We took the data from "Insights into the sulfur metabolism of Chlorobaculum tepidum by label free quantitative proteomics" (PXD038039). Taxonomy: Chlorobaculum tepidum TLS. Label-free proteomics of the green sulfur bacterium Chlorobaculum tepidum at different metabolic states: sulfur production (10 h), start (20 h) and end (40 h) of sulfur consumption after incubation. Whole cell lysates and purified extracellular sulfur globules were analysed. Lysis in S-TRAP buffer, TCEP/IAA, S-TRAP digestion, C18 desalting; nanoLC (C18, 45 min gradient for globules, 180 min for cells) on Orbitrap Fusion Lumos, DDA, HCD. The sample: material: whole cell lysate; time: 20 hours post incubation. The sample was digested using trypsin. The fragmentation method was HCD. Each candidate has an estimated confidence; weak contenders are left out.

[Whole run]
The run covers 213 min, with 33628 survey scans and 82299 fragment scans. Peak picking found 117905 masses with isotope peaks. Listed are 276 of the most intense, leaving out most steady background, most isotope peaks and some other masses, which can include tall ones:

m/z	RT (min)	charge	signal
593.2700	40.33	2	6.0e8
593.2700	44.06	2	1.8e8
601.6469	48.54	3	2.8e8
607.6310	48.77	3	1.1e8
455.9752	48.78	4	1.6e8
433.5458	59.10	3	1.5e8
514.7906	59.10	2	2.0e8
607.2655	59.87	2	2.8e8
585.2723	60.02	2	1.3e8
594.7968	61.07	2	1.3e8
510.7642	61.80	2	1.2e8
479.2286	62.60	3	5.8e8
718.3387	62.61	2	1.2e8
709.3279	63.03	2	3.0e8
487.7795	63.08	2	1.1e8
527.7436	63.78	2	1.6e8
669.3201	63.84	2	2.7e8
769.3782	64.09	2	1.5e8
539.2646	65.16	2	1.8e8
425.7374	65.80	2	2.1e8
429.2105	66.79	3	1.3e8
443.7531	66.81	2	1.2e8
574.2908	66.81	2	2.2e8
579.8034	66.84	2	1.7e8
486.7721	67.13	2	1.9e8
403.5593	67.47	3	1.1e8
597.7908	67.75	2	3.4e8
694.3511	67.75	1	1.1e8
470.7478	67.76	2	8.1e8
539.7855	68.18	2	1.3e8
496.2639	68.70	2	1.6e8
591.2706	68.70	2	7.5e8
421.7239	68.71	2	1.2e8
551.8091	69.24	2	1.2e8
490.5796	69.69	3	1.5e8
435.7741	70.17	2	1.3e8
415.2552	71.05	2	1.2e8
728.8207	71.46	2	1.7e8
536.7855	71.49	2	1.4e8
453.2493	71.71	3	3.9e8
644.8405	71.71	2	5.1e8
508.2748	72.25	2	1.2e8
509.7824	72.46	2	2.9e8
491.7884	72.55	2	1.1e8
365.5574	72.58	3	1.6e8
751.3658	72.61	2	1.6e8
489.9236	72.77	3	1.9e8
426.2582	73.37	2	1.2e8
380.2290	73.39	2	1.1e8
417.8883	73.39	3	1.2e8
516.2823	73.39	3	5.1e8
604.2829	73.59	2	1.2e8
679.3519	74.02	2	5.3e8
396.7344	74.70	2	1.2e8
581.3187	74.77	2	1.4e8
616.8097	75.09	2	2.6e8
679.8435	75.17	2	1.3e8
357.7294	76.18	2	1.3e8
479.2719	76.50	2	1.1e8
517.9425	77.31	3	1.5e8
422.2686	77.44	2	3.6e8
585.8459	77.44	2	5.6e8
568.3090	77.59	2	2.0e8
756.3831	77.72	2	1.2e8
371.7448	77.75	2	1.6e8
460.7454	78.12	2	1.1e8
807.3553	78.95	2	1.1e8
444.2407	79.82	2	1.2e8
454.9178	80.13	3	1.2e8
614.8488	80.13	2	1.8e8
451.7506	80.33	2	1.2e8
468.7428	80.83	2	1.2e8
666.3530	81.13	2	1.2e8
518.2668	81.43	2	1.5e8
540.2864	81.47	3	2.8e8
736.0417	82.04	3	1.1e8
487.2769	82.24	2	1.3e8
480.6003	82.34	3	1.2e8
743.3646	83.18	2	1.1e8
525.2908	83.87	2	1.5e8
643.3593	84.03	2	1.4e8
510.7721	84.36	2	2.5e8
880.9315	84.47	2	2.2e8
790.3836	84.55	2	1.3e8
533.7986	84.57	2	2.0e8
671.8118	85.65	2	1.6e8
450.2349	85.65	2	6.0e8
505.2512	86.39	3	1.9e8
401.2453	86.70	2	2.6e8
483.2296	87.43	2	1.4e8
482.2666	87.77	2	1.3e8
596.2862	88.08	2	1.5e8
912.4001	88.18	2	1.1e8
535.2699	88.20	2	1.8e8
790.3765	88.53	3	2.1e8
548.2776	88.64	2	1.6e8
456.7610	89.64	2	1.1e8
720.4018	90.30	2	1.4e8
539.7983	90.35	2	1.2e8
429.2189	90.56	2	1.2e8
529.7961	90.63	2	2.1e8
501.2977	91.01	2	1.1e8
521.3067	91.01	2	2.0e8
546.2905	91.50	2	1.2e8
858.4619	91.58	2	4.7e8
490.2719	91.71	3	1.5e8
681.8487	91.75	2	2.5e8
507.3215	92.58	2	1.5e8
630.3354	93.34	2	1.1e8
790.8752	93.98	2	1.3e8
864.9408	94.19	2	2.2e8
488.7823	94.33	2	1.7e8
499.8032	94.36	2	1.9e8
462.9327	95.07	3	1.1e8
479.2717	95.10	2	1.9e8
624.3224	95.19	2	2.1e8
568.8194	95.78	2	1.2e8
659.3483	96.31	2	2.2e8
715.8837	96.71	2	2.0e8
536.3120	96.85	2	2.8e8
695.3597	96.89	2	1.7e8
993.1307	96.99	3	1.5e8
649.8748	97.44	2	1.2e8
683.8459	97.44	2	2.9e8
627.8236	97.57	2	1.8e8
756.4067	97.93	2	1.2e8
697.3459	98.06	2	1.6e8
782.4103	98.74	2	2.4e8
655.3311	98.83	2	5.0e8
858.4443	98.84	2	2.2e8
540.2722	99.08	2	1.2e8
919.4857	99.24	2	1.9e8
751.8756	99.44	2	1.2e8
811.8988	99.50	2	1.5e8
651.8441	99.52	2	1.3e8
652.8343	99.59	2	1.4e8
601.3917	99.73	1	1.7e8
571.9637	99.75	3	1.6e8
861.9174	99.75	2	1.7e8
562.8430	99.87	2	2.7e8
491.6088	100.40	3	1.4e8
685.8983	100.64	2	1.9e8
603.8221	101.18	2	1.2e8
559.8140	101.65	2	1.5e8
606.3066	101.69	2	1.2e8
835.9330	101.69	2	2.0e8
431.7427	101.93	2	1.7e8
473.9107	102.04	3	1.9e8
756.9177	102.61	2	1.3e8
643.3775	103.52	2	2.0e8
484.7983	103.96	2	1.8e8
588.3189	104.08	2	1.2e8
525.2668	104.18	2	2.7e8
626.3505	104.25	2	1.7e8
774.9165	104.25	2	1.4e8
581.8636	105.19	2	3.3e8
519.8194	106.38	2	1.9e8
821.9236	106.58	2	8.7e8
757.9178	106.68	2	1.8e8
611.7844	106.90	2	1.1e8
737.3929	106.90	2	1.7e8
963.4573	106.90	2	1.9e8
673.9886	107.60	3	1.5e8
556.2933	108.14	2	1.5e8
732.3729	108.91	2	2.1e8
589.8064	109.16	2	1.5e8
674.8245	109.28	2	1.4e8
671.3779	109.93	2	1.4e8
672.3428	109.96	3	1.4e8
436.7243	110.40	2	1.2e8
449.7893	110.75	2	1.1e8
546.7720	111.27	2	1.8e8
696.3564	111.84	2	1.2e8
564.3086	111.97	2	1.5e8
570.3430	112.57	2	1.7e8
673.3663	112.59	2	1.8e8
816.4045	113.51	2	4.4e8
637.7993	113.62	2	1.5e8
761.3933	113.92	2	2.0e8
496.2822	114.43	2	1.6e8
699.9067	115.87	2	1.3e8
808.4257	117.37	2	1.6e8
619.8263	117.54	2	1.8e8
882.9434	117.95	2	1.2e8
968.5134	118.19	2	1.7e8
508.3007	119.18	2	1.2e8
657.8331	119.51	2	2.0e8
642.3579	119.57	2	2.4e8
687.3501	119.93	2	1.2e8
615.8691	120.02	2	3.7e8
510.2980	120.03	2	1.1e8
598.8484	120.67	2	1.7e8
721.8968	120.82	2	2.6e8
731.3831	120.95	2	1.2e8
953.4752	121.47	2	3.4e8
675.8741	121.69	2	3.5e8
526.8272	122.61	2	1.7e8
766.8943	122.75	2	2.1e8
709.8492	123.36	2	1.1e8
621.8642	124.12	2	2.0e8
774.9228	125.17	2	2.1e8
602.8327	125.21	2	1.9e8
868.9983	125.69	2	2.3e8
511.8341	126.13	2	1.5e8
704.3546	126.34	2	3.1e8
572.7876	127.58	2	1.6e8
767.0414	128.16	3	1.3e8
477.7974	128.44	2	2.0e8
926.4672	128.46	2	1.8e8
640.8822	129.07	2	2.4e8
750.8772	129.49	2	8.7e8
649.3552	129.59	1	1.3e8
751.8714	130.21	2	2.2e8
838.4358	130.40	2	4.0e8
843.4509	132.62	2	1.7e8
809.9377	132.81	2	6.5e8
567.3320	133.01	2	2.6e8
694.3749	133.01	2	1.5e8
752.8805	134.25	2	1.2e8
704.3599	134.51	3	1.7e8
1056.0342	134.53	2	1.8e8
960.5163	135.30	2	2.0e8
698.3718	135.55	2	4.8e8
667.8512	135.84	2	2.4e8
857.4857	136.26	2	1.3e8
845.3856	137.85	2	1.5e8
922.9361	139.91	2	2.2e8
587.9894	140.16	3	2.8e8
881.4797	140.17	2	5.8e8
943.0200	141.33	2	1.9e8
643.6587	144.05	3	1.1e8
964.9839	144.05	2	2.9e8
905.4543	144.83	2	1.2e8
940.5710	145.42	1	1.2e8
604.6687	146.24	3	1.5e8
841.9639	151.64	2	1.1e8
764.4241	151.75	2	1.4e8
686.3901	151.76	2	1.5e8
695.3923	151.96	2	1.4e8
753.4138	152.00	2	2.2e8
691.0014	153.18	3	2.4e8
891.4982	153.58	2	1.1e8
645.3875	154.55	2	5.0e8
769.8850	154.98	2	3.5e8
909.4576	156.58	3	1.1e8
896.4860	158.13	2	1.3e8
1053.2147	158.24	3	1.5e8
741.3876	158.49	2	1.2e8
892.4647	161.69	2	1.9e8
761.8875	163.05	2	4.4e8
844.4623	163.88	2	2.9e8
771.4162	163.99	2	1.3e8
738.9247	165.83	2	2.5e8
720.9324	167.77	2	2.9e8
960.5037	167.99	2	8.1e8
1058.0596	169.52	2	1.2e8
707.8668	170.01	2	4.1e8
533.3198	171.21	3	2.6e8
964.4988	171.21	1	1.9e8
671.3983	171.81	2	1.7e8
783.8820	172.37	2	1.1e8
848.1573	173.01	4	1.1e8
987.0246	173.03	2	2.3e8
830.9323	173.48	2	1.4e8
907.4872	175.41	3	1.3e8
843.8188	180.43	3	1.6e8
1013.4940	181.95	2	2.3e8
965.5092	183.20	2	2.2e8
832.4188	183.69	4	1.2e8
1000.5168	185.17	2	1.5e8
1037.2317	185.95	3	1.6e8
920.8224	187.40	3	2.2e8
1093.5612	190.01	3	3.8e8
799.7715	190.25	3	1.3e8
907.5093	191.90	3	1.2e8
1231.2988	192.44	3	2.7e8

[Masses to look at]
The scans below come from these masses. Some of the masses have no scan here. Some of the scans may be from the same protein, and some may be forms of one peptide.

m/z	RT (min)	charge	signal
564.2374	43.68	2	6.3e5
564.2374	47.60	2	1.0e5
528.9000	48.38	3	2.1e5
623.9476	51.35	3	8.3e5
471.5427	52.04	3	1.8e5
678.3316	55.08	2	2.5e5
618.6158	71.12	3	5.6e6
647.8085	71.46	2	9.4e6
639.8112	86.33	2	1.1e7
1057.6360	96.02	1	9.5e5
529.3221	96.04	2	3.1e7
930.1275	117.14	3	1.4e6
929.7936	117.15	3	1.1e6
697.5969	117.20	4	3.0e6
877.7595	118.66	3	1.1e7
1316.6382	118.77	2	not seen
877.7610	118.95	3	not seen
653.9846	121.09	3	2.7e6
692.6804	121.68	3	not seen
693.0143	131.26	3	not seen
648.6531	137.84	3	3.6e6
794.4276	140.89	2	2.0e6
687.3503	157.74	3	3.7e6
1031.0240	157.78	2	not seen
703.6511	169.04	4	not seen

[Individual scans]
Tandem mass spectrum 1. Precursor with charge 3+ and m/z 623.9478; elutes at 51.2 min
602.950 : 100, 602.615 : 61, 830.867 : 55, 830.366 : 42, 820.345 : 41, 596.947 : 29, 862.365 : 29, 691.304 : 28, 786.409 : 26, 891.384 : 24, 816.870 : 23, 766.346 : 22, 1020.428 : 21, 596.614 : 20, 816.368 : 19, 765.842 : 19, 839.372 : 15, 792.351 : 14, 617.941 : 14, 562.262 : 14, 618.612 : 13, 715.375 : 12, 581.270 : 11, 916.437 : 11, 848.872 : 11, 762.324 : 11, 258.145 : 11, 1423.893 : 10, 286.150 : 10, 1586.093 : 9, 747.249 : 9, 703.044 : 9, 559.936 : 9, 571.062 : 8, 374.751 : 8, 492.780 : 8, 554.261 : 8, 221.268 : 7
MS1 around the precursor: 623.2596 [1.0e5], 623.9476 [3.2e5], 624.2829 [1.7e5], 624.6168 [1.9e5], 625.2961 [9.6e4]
Annotation: 286.150 (b2 +ER) | 562.262 (b4 +EF) | 691.304 (b5 +E) | 820.345 (b6 +E) | 891.384 (b7 +A) | 1020.428 (b8 +E) | 762.324 (b12(2+)) | 862.365 (b14(2+) +AE) | 258.145 (y2-H2O) | 715.375 (y6-CH4SO) | 786.409 (y7-CH4SO) | 792.351 (a6) | 602.615 (precursor-CH4SO(3+)) | 617.941 (precursor-H2O(3+)) | 602.950 (precursor-CH4SO(3+)+i)
Candidates, best first: {"EREFEEAEAM[Oxidation]REAEK": "very high"}
Source protein: Translation initiation factor IF-2 (infB, Q8KFT1)

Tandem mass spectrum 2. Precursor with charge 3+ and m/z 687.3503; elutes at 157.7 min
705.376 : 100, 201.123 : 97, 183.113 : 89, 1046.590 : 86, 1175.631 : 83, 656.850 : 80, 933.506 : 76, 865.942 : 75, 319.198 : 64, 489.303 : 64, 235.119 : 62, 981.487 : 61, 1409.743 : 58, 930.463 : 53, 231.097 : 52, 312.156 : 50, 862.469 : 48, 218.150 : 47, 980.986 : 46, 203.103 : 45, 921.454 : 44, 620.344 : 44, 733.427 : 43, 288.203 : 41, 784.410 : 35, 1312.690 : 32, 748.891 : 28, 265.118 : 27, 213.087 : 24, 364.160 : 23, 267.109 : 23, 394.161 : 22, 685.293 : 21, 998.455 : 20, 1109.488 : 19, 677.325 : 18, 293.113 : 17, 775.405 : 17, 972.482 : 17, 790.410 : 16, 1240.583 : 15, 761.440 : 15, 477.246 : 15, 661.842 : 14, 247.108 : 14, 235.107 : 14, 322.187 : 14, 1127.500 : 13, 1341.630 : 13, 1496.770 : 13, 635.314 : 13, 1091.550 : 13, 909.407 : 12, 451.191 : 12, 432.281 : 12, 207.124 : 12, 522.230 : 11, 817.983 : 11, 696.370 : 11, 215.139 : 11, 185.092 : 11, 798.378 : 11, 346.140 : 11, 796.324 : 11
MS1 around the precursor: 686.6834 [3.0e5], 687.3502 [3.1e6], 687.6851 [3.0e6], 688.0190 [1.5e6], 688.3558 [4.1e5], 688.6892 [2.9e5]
Annotation: 218.150 (y2 +AK) | 319.198 (y3 +T) | 432.281 (y4 +L) | 489.303 (y5 +G) | 620.344 (y6 +M) | 733.427 (y7 +L) | 862.469 (y8 +E) | 933.506 (y9 +A) | 1046.590 (y10 +L) | 1175.631 (y11 +E) | 1312.690 (y12 +H) | 656.850 (y12(2+)) | 1409.743 (y13 +P) | 705.376 (y13(2+)) | 1496.770 (y14 +S) | 748.891 (y14(2+)) | 784.410 (y15(2+) +A) | 865.942 (y16(2+) +Y) | 930.463 (y17(2+) +E) | 980.986 (y18(2+) +T) | 201.123 (b2 +VT) | 696.370 (y13-H2O(2+)) | 775.405 (y15-H2O(2+)) | 921.454 (y17-H2O(2+)) | 972.482 (y18-NH3(2+)) | 183.113 (b2-H2O) | 312.156 (b3-H2O) | 185.092 (int. SP) | 203.103 (int. TE-CO) | 207.124 (int. PH-CO) | 213.087 (int. TE-H2O) | 215.139 (int. LT) | 231.097 (int. TE) | 235.107 (int. YA) | 235.119 (int. PH) | 265.118 (int. EY-CO) | 267.109 (int. HE) | 293.113 (int. EY) | 364.160 (int. PHE) | 394.161 (int. TEY) | 451.191 (int. SPHE) | 477.246 (int. PHEL) | 677.325 (int. PHELAE) | 981.487 (y18(2+)+i)
Candidates, best first: {"VTEYASPHELAELMGLTAK": "very high"}
Source protein: Translation initiation factor IF-2 (infB, Q8KFT1)

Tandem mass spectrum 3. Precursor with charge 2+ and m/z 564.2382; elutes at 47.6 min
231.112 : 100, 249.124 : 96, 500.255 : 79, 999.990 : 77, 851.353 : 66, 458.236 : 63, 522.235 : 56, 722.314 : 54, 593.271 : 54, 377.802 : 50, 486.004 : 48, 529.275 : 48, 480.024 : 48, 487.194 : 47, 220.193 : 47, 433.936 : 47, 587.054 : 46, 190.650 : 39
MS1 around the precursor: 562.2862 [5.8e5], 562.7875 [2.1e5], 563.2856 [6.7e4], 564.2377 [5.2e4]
Annotation: 522.235 (y4) | 593.271 (y5 +A) | 722.314 (y6 +E) | 851.353 (y7 +E) | 458.236 (y4-CH4SO) | 529.275 (y5-CH4SO) | 249.124 (a2)
Candidates, best first: {"EFEEAEAM[Oxidation]R": "very high"}
Source protein: Translation initiation factor IF-2 (infB, Q8KFT1)

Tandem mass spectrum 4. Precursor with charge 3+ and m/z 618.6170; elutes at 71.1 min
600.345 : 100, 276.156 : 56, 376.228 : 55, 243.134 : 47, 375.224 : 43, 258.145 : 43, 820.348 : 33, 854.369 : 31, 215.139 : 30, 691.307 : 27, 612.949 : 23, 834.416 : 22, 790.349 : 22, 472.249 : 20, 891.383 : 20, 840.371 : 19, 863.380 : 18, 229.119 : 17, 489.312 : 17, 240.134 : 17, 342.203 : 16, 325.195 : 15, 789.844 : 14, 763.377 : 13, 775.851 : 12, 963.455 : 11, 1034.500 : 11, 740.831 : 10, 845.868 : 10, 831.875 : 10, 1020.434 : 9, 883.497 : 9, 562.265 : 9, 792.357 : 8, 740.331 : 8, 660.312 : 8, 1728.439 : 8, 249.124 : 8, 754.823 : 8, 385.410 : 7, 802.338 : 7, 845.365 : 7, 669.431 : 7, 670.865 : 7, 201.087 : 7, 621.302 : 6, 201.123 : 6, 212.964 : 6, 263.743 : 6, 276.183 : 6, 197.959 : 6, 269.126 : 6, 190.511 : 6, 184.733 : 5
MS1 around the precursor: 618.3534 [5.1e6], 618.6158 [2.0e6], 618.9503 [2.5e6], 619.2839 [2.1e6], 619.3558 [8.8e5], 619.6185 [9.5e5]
Compared with scan 1, this peptide measures about 15.99 Da lighter. Shared peaks include that scan's b4, b5, b6, b7 and b8. Shifted by that mass, divided by the ion's charge: scan 1's b14(2+) to 854.369.
Annotation: 276.156 (y2 +EK) | 763.377 (y6) | 834.416 (y7 +A) | 963.455 (y8 +E) | 1034.500 (y9 +A) | 562.265 (b4) | 691.307 (b5 +E) | 820.348 (b6 +E) | 891.383 (b7 +A) | 1020.434 (b8 +E) | 789.844 (b13(2+)) | 854.369 (b14(2+) +E) | 258.145 (y2-H2O) | 775.851 (y13-H2O(2+)) | 269.126 (b2-NH3) | 802.338 (b6-H2O) | 845.365 (b14-H2O(2+)) | 845.868 (b14-NH3(2+)) | 792.357 (a6) | 612.949 (precursor-NH3(3+)) | 790.349 (b13(2+)+i)
Candidates, best first: {"EREFEEAEAMREAEK": "very high"}
Source protein: Translation initiation factor IF-2 (infB, Q8KFT1)

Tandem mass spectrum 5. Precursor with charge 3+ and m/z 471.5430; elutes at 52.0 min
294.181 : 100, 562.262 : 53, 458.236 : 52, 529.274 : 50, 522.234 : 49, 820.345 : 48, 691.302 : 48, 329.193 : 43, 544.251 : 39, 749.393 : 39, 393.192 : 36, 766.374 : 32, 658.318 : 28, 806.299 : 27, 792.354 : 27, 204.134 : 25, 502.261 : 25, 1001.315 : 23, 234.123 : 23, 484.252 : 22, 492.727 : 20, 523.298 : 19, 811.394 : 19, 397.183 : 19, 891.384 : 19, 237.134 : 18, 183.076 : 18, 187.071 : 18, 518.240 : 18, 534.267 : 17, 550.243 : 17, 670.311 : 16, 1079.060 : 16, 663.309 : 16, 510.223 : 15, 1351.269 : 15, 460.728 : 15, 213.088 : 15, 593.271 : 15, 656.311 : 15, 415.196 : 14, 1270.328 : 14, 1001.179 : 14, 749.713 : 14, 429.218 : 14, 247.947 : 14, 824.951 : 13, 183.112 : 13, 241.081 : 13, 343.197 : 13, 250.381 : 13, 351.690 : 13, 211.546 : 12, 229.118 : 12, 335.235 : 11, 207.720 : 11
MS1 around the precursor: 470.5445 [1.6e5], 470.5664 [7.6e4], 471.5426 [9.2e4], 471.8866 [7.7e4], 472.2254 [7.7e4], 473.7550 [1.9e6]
Compared with scan 1, the neutral mass is about 457.21 Da lighter. Shared peaks include scan 1's b4, b5, b6 and b7.
Annotation: 393.192 (y3 +AM[Oxidation]R) | 522.234 (y4 +E) | 593.271 (y5 +A) | 415.196 (b3 +ERE) | 562.262 (b4 +F) | 691.302 (b5 +E) | 820.345 (b6 +E) | 891.384 (b7 +A) | 329.193 (y3-CH4SO) | 458.236 (y4-CH4SO) | 529.274 (y5-CH4SO) | 658.318 (y6-CH4SO) | 397.183 (b3-H2O) | 544.251 (b4-H2O) | 534.267 (a4) | 663.309 (a5) | 792.354 (a6)
Candidates, best first: {"EREFEEAEAM[Oxidation]R": "very high"}
Source protein: Translation initiation factor IF-2 (infB, Q8KFT1)

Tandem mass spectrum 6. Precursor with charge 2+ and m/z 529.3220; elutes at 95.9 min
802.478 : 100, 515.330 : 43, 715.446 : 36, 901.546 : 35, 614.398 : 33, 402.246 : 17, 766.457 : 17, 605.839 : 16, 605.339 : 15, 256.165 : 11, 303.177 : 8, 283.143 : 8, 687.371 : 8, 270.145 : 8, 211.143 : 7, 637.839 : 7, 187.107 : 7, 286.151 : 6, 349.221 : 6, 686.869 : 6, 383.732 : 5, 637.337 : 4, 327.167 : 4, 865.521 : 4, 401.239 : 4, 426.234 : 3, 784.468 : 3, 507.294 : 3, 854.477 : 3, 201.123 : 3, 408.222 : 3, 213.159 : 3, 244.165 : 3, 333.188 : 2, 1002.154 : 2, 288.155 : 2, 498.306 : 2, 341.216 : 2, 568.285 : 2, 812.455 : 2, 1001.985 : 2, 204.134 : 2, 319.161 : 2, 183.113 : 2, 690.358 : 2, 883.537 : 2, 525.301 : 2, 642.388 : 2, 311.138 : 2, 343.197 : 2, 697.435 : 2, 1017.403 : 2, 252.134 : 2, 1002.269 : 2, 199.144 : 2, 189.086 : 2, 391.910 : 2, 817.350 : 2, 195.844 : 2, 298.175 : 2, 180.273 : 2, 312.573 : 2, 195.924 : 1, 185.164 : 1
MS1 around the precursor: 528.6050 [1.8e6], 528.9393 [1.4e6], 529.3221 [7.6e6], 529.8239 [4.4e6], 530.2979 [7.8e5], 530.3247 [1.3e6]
Annotation: 303.177 (y2 +QR) | 402.246 (y3 +V) | 515.330 (y4 +L) | 614.398 (y5 +V) | 715.446 (y6 +T) | 802.478 (y7 +S) | 901.546 (y8 +V) | 256.165 (b3 +GVV) | 343.197 (b4 +S) | 286.151 (y2-NH3) | 498.306 (y4-NH3) | 697.435 (y6-H2O) | 349.221 (y6-H2O(2+)) | 784.468 (y7-H2O) | 426.234 (b5-H2O) | 525.301 (b6-H2O) | 865.521 (b9-H2O) | 183.113 (int. TV-H2O) | 185.164 (int. VL-CO) | 187.107 (int. VS) | 189.086 (int. ST) | 199.144 (int. VV) | 201.123 (int. TV) | 213.159 (int. VL) | 270.145 (int. VST-H2O) | 288.155 (int. VST) | 341.216 (int. LVQ) | 401.239 (int. STVL)
Candidates, best first: {"GVVSTVLVQR": "very high"}
Source protein: Translation initiation factor IF-2 (infB, Q8KFT1)

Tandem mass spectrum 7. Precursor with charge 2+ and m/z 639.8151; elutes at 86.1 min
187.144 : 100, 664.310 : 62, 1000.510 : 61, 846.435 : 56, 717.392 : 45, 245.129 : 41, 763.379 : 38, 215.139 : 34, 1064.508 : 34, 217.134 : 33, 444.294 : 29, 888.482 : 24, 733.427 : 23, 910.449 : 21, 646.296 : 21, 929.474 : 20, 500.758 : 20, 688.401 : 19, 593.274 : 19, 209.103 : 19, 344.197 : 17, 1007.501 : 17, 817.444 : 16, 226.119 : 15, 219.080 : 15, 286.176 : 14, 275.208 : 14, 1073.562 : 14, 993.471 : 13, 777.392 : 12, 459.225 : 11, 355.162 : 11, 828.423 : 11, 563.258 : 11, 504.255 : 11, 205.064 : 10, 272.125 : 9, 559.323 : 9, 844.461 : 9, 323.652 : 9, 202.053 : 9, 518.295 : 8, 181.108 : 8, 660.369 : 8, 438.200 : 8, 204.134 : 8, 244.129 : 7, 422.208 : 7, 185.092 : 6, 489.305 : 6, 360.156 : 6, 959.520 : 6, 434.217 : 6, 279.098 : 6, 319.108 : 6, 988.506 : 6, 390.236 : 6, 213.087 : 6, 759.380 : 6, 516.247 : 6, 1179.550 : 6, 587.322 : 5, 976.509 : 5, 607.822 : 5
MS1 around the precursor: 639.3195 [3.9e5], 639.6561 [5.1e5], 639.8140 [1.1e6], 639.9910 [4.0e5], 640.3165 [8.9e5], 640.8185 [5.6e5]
Annotation: 204.134 (y2 +GK) | 422.208 (y4 +SM) | 593.274 (y6 +GN) | 664.310 (y7 +A) | 763.379 (y8 +V) | 910.449 (y9 +F) | 1007.501 (y10 +P) | 504.255 (y10(2+)) | 1179.550 (y12 +GD) | 272.125 (b3 +VGD) | 516.247 (b5 +PF) | 646.296 (y7-H2O) | 323.652 (y7-H2O(2+)) | 244.129 (a3) | 344.197 (int. PFV) | 360.156 (int. DPF) | 459.225 (int. DPFV)
Candidates, best first: {"VGDPFVAGNSMGK": "high"}
Source protein: Translation initiation factor IF-2 (infB, Q8KFT1)
Apparently also in the isolation window: TIAM[Oxidation]EGTDGLVR (2+), giving 215.139 (b2) | 286.176 (b3) | 444.294 (y4) | 559.323 (y5) | 660.369 (y6) | 717.392 (y7) | 846.435 (y8) | 993.471 (y9) | 1064.508 (y10)

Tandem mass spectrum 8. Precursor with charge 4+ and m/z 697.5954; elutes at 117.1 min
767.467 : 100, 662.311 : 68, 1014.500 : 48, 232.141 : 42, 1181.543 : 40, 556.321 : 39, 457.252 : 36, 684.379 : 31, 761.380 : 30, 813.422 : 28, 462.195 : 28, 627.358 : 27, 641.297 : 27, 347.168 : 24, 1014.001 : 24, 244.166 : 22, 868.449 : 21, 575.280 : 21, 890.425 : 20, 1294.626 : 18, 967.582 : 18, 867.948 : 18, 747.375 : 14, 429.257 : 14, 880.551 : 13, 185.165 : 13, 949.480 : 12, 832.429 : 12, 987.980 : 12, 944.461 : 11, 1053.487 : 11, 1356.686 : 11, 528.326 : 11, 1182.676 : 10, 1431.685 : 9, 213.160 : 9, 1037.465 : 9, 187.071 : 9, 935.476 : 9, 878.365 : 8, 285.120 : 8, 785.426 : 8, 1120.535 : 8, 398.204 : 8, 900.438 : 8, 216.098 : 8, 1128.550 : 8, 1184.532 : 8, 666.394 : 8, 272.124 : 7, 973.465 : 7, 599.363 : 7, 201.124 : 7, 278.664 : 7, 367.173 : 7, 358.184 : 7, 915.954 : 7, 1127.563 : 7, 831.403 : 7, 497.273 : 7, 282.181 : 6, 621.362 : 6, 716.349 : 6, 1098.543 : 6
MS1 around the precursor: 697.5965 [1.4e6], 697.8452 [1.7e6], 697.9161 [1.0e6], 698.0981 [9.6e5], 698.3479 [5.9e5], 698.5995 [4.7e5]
Annotation: 232.141 (y2 +GR) | 347.168 (y3 +D) | 462.195 (y4 +D) | 575.280 (y5 +L) | 662.311 (y6 +S) | 761.380 (y7 +V) | 890.425 (y8 +E) | 1053.487 (y9 +Y) | 1181.543 (y11 +GA) | 1294.626 (y12 +I) | 1431.685 (y13 +H) | 716.349 (y13(2+)) | 915.954 (y17(2+)) | 944.461 (y18(2+) +G) | 987.980 (y19(2+) +S) | 358.184 (b3 +RSN) | 457.252 (b4 +V) | 556.321 (b5 +V) | 278.664 (b5(2+)) | 627.358 (b6 +A) | 684.379 (b7 +G) | 813.422 (b8 +E) | 1014.500 (b11 +SGG) | 1356.686 (b14 +ITQ) | 747.375 (b15(2+) +H) | 832.429 (b17(2+) +IG) | 867.948 (b18(2+) +A) | 949.480 (b19(2+) +Y) | 1014.001 (b20(2+) +E) | 1098.543 (b22-NH3(2+)) | 429.257 (a4) | 528.326 (a5) | 599.363 (a6) | 785.426 (a8) | 187.071 (int. GE) | 201.124 (int. SL) | 367.173 (int. TQH) | 868.449 (b18(2+)+i)
Candidates, best first: {"RSNVVAGESGGITQHIGAYEVSLDDGR": "very high"}
Source protein: Translation initiation factor IF-2 (infB, Q8KFT1)
Apparently also in the isolation window: VLSQSIPPDVVLK (2+), giving 213.160 (b2) | 767.467 (y7) | 880.551 (y8) | 967.582 (y9) | 1182.676 (y11)

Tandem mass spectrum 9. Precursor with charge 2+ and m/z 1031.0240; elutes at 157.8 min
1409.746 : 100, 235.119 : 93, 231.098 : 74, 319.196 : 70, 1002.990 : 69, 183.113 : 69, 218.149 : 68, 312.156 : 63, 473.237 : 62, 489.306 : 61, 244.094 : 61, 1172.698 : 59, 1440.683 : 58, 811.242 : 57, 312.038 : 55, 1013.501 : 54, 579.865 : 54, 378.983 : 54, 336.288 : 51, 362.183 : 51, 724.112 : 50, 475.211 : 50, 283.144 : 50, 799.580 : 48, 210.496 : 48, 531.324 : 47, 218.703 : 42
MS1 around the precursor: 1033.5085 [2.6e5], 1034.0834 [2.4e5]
Annotation: 218.149 (y2 +AK) | 319.196 (y3 +T) | 489.306 (y5 +GL) | 1409.746 (y13) | 1440.683 (b13) | 183.113 (b2-H2O) | 312.156 (b3-H2O) | 475.211 (b4-H2O)
Candidates, best first: {"VTEYASPHELAELMGLTAK as its M+1 isotope": "high"}
Source protein: Translation initiation factor IF-2 (infB, Q8KFT1)

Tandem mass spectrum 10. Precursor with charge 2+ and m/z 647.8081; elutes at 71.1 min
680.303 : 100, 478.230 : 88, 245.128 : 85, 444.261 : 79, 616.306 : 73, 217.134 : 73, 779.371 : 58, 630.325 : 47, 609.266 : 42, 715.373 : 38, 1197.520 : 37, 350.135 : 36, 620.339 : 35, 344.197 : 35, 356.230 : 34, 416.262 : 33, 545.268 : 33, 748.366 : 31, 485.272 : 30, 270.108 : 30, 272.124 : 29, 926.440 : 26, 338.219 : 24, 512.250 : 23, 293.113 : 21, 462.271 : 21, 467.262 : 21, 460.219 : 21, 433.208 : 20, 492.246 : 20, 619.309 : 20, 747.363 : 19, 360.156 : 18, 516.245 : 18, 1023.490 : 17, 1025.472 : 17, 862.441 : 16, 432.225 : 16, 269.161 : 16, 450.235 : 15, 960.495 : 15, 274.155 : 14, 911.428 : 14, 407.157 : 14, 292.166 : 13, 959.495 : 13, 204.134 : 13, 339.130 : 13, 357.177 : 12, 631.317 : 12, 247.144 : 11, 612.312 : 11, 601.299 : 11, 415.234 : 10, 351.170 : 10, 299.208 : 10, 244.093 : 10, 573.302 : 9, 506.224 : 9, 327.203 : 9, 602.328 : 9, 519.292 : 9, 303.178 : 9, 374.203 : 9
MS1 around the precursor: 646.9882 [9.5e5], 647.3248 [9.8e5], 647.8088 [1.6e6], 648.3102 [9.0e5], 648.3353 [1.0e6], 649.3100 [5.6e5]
Against scan 7, this peptide measures about 15.99 Da heavier. The peaks in common include scan 7's b3, b5 and y2. Shifted by that mass: that scan's y6 to 609.266, y7 to 680.303, y8 to 779.371, y9 to 926.440, y10 to 1023.490.
Annotation: 204.134 (y2 +GK) | 351.170 (y3 +M[Oxidation]) | 609.266 (y6 +GNS) | 680.303 (y7 +A) | 779.371 (y8 +V) | 926.440 (y9 +F) | 1023.490 (y10 +P) | 512.250 (y10(2+)) | 272.124 (b3 +VGD) | 516.245 (b5 +PF) | 374.203 (y4-CH4SO) | 545.268 (y6-CH4SO) | 616.306 (y7-CH4SO) | 715.373 (y8-CH4SO) | 862.441 (y9-CH4SO) | 959.495 (y10-CH4SO) | 960.495 (y10-CH4SO+i)
Candidates, best first: {"VGDPFVAGNSM[Oxidation]GK": "very high"}
Source protein: Translation initiation factor IF-2 (infB, Q8KFT1)

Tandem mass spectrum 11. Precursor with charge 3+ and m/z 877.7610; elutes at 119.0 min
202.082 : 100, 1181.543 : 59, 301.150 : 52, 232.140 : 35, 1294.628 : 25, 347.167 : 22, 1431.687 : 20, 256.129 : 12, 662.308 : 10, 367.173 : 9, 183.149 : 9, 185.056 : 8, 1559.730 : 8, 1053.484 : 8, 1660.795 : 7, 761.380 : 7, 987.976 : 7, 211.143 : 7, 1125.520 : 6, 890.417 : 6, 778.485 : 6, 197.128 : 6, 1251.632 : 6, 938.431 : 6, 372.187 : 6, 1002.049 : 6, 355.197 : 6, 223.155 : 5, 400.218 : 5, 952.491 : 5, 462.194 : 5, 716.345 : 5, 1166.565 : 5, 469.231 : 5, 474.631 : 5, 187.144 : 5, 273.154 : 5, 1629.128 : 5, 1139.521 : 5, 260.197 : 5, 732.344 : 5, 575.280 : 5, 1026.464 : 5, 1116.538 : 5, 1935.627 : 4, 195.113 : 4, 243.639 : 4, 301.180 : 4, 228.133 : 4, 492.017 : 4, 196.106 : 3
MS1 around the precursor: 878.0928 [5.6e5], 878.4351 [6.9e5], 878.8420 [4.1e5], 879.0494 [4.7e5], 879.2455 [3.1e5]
Relative to scan 8, this peptide measures about 156.09 Da lighter. Shared peaks include scan 8's y7, y8, y9, y11, y12, y13, y13(2+) and y19(2+).
Annotation: 232.140 (y2 +GR) | 347.167 (y3 +D) | 462.194 (y4 +D) | 575.280 (y5 +L) | 662.308 (y6 +S) | 761.380 (y7 +V) | 890.417 (y8 +E) | 1053.484 (y9 +Y) | 1181.543 (y11 +GA) | 1294.628 (y12 +I) | 1431.687 (y13 +H) | 716.345 (y13(2+)) | 1559.730 (y14 +Q) | 1660.795 (y15 +T) | 987.976 (y19(2+)) | 1116.538 (y22(2+) +AGE) | 202.082 (b2 +SN) | 301.150 (b3 +V) | 400.218 (b4 +V) | 372.187 (y7-H2O(2+)) | 185.056 (b2-NH3) | 273.154 (a3) | 228.133 (int. VAG) | 367.173 (int. TQH)
Candidates, best first: {"SNVVAGESGGITQHIGAYEVSLDDGR": "very high"}
Source protein: Translation initiation factor IF-2 (infB, Q8KFT1)

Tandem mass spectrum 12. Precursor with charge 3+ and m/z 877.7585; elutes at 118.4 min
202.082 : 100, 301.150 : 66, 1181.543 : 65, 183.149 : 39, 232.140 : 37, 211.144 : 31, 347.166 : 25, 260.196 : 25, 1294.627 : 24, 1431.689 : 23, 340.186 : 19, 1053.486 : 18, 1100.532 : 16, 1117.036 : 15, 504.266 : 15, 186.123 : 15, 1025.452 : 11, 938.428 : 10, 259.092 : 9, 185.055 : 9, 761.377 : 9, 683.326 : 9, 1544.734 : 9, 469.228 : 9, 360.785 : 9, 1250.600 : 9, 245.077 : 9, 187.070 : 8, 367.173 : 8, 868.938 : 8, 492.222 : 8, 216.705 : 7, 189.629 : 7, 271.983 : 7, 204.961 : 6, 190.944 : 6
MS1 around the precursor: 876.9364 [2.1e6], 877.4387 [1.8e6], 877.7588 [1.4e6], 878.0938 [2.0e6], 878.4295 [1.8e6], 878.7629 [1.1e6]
Same precursor as scan 11. The peaks in common include scan 11's b3, y2, y3, y7, y9, y11, y12 and y13.
Annotation: 232.140 (y2 +GR) | 347.166 (y3 +D) | 761.377 (y7) | 1053.486 (y9 +YE) | 1181.543 (y11 +GA) | 1294.627 (y12 +I) | 1431.689 (y13 +H) | 202.082 (b2 +SN) | 301.150 (b3 +V) | 185.055 (b2-NH3) | 187.070 (int. GE) | 367.173 (int. TQH)
Candidates, best first: {"SNVVAGESGGITQHIGAYEVSLDDGR": "high"}
Source protein: Translation initiation factor IF-2 (infB, Q8KFT1)

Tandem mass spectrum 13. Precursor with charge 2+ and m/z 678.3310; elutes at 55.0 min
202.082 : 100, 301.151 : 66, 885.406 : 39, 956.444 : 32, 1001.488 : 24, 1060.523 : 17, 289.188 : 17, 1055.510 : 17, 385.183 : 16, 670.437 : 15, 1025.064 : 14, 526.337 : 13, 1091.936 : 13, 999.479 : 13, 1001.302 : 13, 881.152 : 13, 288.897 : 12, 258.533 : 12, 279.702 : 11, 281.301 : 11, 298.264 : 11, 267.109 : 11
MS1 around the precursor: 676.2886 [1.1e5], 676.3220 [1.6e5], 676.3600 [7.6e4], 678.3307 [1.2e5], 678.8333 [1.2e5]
Against scan 11, this peptide measures about 1275.61 Da lighter. Shared peaks include that scan's b2 and b3. Shifted by that mass: that scan's y15 to 385.183 (y3 here).
Annotation: 385.183 (y3 +TQH) | 885.406 (y9) | 956.444 (y10 +A) | 1055.510 (y11 +V) | 202.082 (b2 +SN) | 301.151 (b3 +V) | 267.109 (y2-NH3)
Candidates, best first: {"SNVVAGESGGITQH": "high"}
Source protein: Translation initiation factor IF-2 (infB, Q8KFT1)

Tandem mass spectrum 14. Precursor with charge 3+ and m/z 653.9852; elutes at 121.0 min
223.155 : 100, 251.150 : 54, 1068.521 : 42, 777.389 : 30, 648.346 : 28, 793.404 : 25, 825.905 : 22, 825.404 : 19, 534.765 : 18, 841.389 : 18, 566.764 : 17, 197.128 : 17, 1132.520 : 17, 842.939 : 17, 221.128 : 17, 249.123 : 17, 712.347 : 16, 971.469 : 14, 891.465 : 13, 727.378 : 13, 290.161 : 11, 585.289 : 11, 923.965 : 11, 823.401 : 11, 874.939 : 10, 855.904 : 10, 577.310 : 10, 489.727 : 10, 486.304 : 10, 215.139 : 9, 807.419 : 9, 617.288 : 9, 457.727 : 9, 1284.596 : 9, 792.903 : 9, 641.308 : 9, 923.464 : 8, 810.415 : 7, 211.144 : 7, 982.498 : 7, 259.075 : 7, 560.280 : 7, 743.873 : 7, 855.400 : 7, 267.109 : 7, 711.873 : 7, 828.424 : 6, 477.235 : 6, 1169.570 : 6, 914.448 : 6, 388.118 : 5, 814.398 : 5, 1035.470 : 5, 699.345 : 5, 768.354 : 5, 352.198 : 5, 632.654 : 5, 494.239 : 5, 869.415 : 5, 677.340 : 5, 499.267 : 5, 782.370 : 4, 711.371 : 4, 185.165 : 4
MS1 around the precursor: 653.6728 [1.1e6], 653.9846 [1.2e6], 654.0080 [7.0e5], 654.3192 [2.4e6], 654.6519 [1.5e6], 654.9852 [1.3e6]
Annotation: 494.239 (y4) | 641.308 (y5 +F) | 712.347 (y6 +A) | 841.389 (y7 +E) | 489.727 (y8(2+) +H) | 1035.470 (y9 +G) | 1132.520 (y10 +P) | 566.764 (y10(2+)) | 617.288 (y11(2+) +T) | 855.400 (y15(2+)) | 251.150 (b2 +HI) | 352.198 (b3 +T) | 499.267 (b4 +F) | 727.378 (b6 +LD) | 828.424 (b7 +T) | 982.498 (b9 +PG) | 560.280 (b10(2+) +H) | 577.310 (y5-CH4SO) | 648.346 (y6-CH4SO) | 777.389 (y7-CH4SO) | 914.448 (y8-CH4SO) | 457.727 (y8-CH4SO(2+)) | 971.469 (y9-CH4SO) | 1068.521 (y10-CH4SO) | 534.765 (y10-CH4SO(2+)) | 1169.570 (y11-CH4SO) | 585.289 (y11-CH4SO(2+)) | 1284.596 (y12-CH4SO) | 823.401 (y15-CH4SO(2+)) | 810.415 (b7-H2O) | 223.155 (a2) | 632.654 (precursor-CH4SO(3+)) | 477.235 (int. TFLD) | 855.904 (y15(2+)+i)
Candidates, best first: {"HITFLDTPGHEAFTAM[Oxidation]R": "very high"}
Source protein: Translation initiation factor IF-2 (infB, Q8KFT1)

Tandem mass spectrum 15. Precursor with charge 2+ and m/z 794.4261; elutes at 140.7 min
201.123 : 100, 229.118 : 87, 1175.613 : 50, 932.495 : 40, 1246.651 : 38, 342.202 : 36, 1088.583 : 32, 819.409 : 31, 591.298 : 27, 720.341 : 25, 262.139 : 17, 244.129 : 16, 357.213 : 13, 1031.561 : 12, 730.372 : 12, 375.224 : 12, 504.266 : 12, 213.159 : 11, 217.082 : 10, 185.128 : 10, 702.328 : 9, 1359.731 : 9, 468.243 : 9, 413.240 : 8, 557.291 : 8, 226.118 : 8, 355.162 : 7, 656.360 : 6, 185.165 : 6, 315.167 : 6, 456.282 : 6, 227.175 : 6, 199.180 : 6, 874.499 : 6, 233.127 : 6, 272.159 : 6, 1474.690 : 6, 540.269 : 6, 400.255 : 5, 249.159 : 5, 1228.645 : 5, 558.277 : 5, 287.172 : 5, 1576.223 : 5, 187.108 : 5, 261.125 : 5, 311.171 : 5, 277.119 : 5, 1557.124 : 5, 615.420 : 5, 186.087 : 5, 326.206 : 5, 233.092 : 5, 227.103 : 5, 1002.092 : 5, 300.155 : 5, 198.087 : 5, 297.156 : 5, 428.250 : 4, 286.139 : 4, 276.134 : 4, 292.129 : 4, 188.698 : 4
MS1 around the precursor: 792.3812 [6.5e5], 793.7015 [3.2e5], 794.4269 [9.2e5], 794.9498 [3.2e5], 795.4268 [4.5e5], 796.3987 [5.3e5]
Annotation: 262.139 (y2 +DK) | 375.224 (y3 +L) | 504.266 (y4 +E) | 591.298 (y5 +S) | 720.341 (y6 +E) | 819.409 (y7 +V) | 932.495 (y8 +I) | 1031.561 (y9 +V) | 1088.583 (y10 +G) | 1175.613 (y11 +S) | 1246.651 (y12 +A) | 1359.731 (y13 +L) | 229.118 (b2 +DI) | 342.202 (b3 +L) | 413.240 (b4 +A) | 557.291 (b6 +SG) | 656.360 (b7 +V) | 244.129 (y2-H2O) | 357.213 (y3-H2O) | 702.328 (y6-H2O) | 1228.645 (y12-H2O) | 201.123 (a2) | 185.128 (int. LA) | 185.165 (int. VI-CO) | 199.180 (int. IL-CO) | 213.159 (int. VI) | 217.082 (int. ES) | 227.175 (int. IL) | 272.159 (int. LAS) | 315.167 (int. ASGV)
Candidates, best first: {"DILASGVIVESELDK": "very high"}
Source protein: Translation initiation factor IF-2 (infB, Q8KFT1)

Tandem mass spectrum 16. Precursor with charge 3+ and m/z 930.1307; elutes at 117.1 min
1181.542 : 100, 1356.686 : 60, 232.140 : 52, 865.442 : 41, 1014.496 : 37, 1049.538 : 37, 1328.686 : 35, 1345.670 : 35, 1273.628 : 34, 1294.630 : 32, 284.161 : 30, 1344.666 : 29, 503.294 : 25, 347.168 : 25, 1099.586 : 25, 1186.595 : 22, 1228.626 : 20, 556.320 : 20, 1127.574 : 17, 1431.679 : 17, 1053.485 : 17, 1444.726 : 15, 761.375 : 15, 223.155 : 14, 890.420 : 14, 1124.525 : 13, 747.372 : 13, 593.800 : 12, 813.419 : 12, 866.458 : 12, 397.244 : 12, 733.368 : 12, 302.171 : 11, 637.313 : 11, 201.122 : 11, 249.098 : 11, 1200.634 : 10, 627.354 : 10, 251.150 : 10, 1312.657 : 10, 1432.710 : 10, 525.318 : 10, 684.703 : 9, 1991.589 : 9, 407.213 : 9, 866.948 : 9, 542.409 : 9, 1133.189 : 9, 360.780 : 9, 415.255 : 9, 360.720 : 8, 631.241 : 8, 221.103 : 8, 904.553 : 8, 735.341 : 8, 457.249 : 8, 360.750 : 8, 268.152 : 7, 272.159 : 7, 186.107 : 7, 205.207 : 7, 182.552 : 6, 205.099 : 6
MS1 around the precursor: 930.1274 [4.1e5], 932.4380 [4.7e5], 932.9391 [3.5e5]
Annotation: 232.140 (y2 +GR) | 347.168 (y3 +D) | 761.375 (y7) | 890.420 (y8 +E) | 1053.485 (y9 +Y) | 1124.525 (y10 +A) | 1181.542 (y11 +G) | 1294.630 (y12 +I) | 1431.679 (y13 +H) | 457.249 (b4) | 556.320 (b5 +V) | 627.354 (b6 +A) | 813.419 (b8 +GE) | 407.213 (b8(2+)) | 1014.496 (b11 +SGG) | 1127.574 (b12 +I) | 1228.626 (b13 +T) | 1356.686 (b14 +Q) | 747.372 (b15(2+) +H) | 1099.586 (a12) | 1200.634 (a13) | 1328.686 (a14) | 201.122 (int. SL) | 223.155 (int. HI-CO) | 251.150 (int. HI) | 272.159 (int. GIT)
Candidates, best first: {"RSNVVAGESGGITQHIGAYEVSLDDGR as its M+1 isotope": "very high"}
Source protein: Translation initiation factor IF-2 (infB, Q8KFT1)

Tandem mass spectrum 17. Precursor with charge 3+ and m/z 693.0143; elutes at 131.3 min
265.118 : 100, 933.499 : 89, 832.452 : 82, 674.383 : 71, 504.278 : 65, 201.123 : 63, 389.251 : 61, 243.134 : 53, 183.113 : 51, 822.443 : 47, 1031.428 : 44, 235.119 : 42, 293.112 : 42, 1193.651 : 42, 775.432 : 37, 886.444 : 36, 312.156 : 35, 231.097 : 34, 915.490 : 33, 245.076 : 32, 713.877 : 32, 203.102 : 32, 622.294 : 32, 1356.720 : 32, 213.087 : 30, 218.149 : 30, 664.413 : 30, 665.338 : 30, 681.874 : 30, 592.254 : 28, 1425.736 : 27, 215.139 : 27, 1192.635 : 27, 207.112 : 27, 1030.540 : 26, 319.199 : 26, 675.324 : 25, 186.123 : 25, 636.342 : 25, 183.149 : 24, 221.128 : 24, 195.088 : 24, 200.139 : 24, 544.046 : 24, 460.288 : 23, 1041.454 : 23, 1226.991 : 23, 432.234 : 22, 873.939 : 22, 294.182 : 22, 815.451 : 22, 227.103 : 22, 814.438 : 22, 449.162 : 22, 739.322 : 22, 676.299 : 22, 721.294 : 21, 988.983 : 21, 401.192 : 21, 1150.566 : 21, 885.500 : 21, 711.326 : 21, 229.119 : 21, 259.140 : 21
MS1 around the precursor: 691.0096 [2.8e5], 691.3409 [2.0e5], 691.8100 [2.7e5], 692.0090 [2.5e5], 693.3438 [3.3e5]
Annotation: 218.149 (y2 +AK) | 319.199 (y3 +T) | 636.342 (y6 +M[Oxidation]GL) | 1425.736 (y13) | 873.939 (y16(2+) +YAS) | 988.983 (y18(2+) +TE) | 201.123 (b2 +VT) | 200.139 (y2-H2O) | 885.500 (y9-CH4SO) | 183.113 (b2-H2O) | 312.156 (b3-H2O)
Candidates, best first: {"VTEYASPHELAELM[Oxidation]GLTAK as its M+1 isotope": "moderate"}
Source protein: Translation initiation factor IF-2 (infB, Q8KFT1), if the peptide is right

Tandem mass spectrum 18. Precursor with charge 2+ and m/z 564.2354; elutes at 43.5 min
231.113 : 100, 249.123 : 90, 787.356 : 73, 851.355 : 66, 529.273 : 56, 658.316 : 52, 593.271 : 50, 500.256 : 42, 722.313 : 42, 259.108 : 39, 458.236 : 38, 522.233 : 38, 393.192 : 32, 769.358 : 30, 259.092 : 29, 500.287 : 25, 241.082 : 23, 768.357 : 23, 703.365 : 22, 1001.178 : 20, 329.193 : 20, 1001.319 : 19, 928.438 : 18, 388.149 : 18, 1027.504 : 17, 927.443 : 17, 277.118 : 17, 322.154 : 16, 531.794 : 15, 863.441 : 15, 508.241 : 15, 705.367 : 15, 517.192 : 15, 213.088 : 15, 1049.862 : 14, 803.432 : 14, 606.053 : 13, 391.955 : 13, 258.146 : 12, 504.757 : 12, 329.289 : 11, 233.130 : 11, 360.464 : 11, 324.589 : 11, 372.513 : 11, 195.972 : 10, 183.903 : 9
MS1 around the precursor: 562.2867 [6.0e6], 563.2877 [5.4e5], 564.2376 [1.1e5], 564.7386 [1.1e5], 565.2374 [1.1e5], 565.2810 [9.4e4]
Same precursor as scan 3, but 4 min earlier. Shared peaks include that scan's y4, y5, y6 and y7.
Annotation: 322.154 (y2 +M[Oxidation]R) | 393.192 (y3 +A) | 522.233 (y4 +E) | 593.271 (y5 +A) | 722.313 (y6 +E) | 851.355 (y7 +E) | 277.118 (b2 +EF) | 329.193 (y3-CH4SO) | 458.236 (y4-CH4SO) | 529.273 (y5-CH4SO) | 658.316 (y6-CH4SO) | 787.356 (y7-CH4SO) | 259.108 (b2-H2O) | 388.149 (b3-H2O) | 517.192 (b4-H2O) | 249.123 (a2)
Candidates, best first: {"EFEEAEAM[Oxidation]R": "very high"}
Source protein: Translation initiation factor IF-2 (infB, Q8KFT1)

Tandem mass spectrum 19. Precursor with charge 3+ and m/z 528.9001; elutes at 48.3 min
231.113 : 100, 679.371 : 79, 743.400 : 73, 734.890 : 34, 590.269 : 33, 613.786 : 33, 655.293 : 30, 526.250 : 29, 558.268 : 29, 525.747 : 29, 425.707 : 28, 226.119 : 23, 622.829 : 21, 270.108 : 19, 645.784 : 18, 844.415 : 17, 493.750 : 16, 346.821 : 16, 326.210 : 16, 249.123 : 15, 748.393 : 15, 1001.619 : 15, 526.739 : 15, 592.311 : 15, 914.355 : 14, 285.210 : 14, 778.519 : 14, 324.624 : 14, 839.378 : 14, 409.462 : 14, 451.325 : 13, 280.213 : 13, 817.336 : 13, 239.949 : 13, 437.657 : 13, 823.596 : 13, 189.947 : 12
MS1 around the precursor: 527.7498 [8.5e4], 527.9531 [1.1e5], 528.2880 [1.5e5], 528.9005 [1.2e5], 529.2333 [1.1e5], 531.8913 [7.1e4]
Annotation: 425.707 (y7(2+)) | 525.747 (y9(2+) +AE) | 590.269 (y10(2+) +E) | 493.750 (y9-CH4SO(2+)) | 558.268 (y10-CH4SO(2+)) | 645.784 (y11-H2O(2+)) | 249.123 (a2) | 526.250 (y9(2+)+i)
Candidates, best first: {"EFEEAEAM[Oxidation]REAEK": "high"}
Source protein: Translation initiation factor IF-2 (infB, Q8KFT1)

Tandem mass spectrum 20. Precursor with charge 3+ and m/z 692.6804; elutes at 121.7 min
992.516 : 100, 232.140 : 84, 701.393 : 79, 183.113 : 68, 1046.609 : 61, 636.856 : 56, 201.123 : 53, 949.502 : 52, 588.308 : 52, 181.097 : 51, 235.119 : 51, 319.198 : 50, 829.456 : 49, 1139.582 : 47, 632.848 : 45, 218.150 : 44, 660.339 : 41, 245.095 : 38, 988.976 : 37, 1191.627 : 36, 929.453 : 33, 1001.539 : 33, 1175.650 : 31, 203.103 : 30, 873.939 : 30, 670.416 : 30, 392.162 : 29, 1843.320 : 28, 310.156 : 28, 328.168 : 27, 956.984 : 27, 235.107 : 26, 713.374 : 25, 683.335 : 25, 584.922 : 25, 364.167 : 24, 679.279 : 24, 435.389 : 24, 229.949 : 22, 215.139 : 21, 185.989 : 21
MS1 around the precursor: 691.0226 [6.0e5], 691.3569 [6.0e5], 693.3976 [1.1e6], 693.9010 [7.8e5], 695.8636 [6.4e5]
Against scan 2, this peptide measures about 15.99 Da heavier. The peaks in common include scan 2's b2, y2 and y3. Shifted by that mass, divided by the ion's charge: that scan's y9 to 949.502, y11 to 1191.627, y13(2+) to 713.374, y16(2+) to 873.939, y18(2+) to 988.976.
Annotation: 218.150 (y2 +AK) | 319.198 (y3 +T) | 949.502 (y9) | 1191.627 (y11 +EL) | 713.374 (y13(2+) +PH) | 873.939 (y16(2+) +YAS) | 988.976 (y18(2+) +TE) | 201.123 (b2 +VT) | 310.156 (y6-NH3(2+)) | 929.453 (y17-H2O(2+)) | 956.984 (y18-CH4SO(2+)) | 183.113 (b2-H2O)
Candidates, best first: {"VTEYASPHELAELM[Oxidation]GLTAK": "high"}
Source protein: Translation initiation factor IF-2 (infB, Q8KFT1)

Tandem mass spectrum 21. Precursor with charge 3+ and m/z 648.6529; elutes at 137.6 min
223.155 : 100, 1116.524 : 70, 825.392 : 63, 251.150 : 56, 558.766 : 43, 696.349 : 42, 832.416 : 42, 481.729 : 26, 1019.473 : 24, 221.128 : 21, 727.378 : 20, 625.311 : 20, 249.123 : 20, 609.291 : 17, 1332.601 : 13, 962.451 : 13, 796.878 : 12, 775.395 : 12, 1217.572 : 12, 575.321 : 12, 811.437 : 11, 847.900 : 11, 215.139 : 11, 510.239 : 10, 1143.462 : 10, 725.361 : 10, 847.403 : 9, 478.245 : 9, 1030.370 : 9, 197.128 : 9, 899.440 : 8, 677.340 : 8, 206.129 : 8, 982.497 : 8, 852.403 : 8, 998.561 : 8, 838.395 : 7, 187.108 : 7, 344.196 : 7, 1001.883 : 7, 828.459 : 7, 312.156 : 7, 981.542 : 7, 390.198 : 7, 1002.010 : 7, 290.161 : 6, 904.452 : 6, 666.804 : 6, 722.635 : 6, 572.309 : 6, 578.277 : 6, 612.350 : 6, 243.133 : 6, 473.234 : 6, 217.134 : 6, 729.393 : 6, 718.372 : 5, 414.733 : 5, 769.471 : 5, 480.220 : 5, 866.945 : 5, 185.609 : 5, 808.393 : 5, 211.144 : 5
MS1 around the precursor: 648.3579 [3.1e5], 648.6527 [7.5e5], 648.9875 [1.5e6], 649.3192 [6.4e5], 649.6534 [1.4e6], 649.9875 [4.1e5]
Compared with scan 14, this peptide measures about 16.00 Da lighter. Shared peaks include that scan's b2, b6 and b9. Shifted by that mass, divided by the ion's charge: scan 14's y4 to 478.245, y5 to 625.311, y6 to 696.349, y7 to 825.392, y8(2+) to 481.729.
Annotation: 478.245 (y4) | 625.311 (y5 +F) | 696.349 (y6 +A) | 825.392 (y7 +E) | 962.451 (y8 +H) | 481.729 (y8(2+)) | 1019.473 (y9 +G) | 510.239 (y9(2+)) | 1116.524 (y10 +P) | 558.766 (y10(2+)) | 1217.572 (y11 +T) | 609.291 (y11(2+)) | 1332.601 (y12 +D) | 666.804 (y12(2+)) | 796.878 (y14(2+) +FL) | 847.403 (y15(2+) +T) | 251.150 (b2 +HI) | 612.350 (b5 +TFL) | 727.378 (b6 +D) | 982.497 (b9 +TPG) | 838.395 (y15-H2O(2+)) | 223.155 (a2) | 197.128 (int. IT-H2O) | 215.139 (int. IT) | 221.128 (int. TF-CO) | 249.123 (int. TF) | 847.900 (y15(2+)+i)
Candidates, best first: {"HITFLDTPGHEAFTAMR": "very high"}
Source protein: Translation initiation factor IF-2 (infB, Q8KFT1)

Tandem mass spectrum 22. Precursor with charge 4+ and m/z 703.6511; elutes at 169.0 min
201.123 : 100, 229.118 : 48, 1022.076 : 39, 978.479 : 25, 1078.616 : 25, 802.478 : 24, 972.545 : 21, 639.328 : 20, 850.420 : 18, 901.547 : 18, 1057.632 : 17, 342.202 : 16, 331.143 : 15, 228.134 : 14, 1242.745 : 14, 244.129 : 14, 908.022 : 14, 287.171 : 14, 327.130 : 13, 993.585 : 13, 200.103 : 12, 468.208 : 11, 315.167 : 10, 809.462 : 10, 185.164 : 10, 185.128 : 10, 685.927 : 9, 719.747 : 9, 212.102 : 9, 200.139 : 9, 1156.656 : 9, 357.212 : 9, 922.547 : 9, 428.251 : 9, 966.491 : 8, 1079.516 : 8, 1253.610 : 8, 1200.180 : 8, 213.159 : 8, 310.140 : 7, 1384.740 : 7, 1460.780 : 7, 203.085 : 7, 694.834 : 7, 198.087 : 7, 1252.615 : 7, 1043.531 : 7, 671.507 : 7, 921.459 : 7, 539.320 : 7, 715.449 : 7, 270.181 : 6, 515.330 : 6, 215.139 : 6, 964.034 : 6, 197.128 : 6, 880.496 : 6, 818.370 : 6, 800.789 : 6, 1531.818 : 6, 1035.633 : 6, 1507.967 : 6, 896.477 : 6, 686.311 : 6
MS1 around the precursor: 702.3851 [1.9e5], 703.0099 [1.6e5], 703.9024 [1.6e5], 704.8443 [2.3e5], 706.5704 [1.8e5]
Against scan 6, this peptide measures about 1753.95 Da heavier. Recurring here: scan 6's y4, y6, y7 and y8.
Annotation: 515.330 (y4) | 715.449 (y6 +TV) | 802.478 (y7 +S) | 901.547 (y8 +V) | 1057.632 (y10 +GV) | 1242.745 (y12 +GK) | 685.927 (y13(2+) +K) | 908.022 (y17(2+)) | 972.545 (y18(2+) +E) | 1022.076 (y19(2+) +V) | 1078.616 (y20(2+) +I) | 1156.656 (y22(2+) +GV) | 1200.180 (y23(2+) +S) | 229.118 (b2 +DI) | 342.202 (b3 +L) | 964.034 (y18-NH3(2+)) | 201.123 (a2) | 185.128 (int. LA) | 185.164 (int. VI-CO) | 200.139 (int. VQ-CO) | 213.159 (int. VI) | 228.134 (int. VQ) | 244.129 (int. DK) | 270.181 (int. GVI) | 315.167 (int. ASGV) | 357.212 (int. LDK)
Candidates, best first: {"DILASGVIVESELDKGKGVVSTVLVQR": "very high"}
Source protein: Translation initiation factor IF-2 (infB, Q8KFT1)

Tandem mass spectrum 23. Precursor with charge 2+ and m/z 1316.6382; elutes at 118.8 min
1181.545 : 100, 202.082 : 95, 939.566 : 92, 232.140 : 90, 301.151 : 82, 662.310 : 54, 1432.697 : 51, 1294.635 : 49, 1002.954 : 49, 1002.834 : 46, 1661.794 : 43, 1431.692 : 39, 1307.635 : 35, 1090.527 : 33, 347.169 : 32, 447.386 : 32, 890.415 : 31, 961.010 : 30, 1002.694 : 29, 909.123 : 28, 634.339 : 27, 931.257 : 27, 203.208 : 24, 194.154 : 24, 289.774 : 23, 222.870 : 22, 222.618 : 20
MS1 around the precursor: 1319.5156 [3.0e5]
Annotation: 232.140 (y2 +GR) | 347.169 (y3 +D) | 662.310 (y6 +SLD) | 890.415 (y8 +EV) | 1181.545 (y11 +GAY) | 1294.635 (y12 +I) | 1431.692 (y13 +H) | 202.082 (b2 +SN) | 301.151 (b3 +V) | 1307.635 (precursor-NH3(2+)) | 1432.697 (y13+i)
Candidates, best first: {"SNVVAGESGGITQHIGAYEVSLDDGR as its M+1 isotope": "high"}
Source protein: Translation initiation factor IF-2 (infB, Q8KFT1)

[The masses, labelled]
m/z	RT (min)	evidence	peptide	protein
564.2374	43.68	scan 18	EFEEAEAM[Oxidation]R	infB
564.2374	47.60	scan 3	EFEEAEAM[Oxidation]R	infB
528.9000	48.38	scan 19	EFEEAEAM[Oxidation]REAEK	infB
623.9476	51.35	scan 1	EREFEEAEAM[Oxidation]REAEK	infB
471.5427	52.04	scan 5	EREFEEAEAM[Oxidation]R	infB
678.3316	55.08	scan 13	SNVVAGESGGITQH	infB
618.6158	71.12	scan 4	EREFEEAEAMREAEK	infB
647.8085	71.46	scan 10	VGDPFVAGNSM[Oxidation]GK	infB
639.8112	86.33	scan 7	VGDPFVAGNSMGK	infB
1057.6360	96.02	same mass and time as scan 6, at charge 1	GVVSTVLVQR	infB
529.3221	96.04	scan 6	GVVSTVLVQR	infB
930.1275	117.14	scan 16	RSNVVAGESGGITQHIGAYEVSLDDGR as its M+1 isotope	infB
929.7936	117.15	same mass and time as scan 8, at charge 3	RSNVVAGESGGITQHIGAYEVSLDDGR	infB
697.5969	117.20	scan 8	RSNVVAGESGGITQHIGAYEVSLDDGR	infB
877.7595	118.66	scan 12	SNVVAGESGGITQHIGAYEVSLDDGR	infB
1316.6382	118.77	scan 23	SNVVAGESGGITQHIGAYEVSLDDGR as its M+1 isotope	infB
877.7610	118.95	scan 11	SNVVAGESGGITQHIGAYEVSLDDGR	infB
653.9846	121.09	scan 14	HITFLDTPGHEAFTAM[Oxidation]R	infB
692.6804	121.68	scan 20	VTEYASPHELAELM[Oxidation]GLTAK	infB
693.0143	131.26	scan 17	VTEYASPHELAELM[Oxidation]GLTAK as its M+1 isotope (uncertain)	infB, if the peptide is right
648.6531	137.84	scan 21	HITFLDTPGHEAFTAMR	infB
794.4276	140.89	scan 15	DILASGVIVESELDK	infB
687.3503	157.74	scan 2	VTEYASPHELAELMGLTAK	infB
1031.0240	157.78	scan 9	VTEYASPHELAELMGLTAK as its M+1 isotope	infB
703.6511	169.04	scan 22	DILASGVIVESELDKGKGVVSTVLVQR	infB

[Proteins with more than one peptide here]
- Scans 1, 2, 3, 4, 5, 6, 7, 8, 9, 10, 11, 12, 13, 14, 15, 16, 18, 19, 20, 21, 22 and 23: 13 peptides of Translation initiation factor IF-2 (infB, Q8KFT1). These scans cover residues 316-330, 335-353, 435-478, 587-613 and 618-630 of its 914 residues. Scan 17 may belong here too.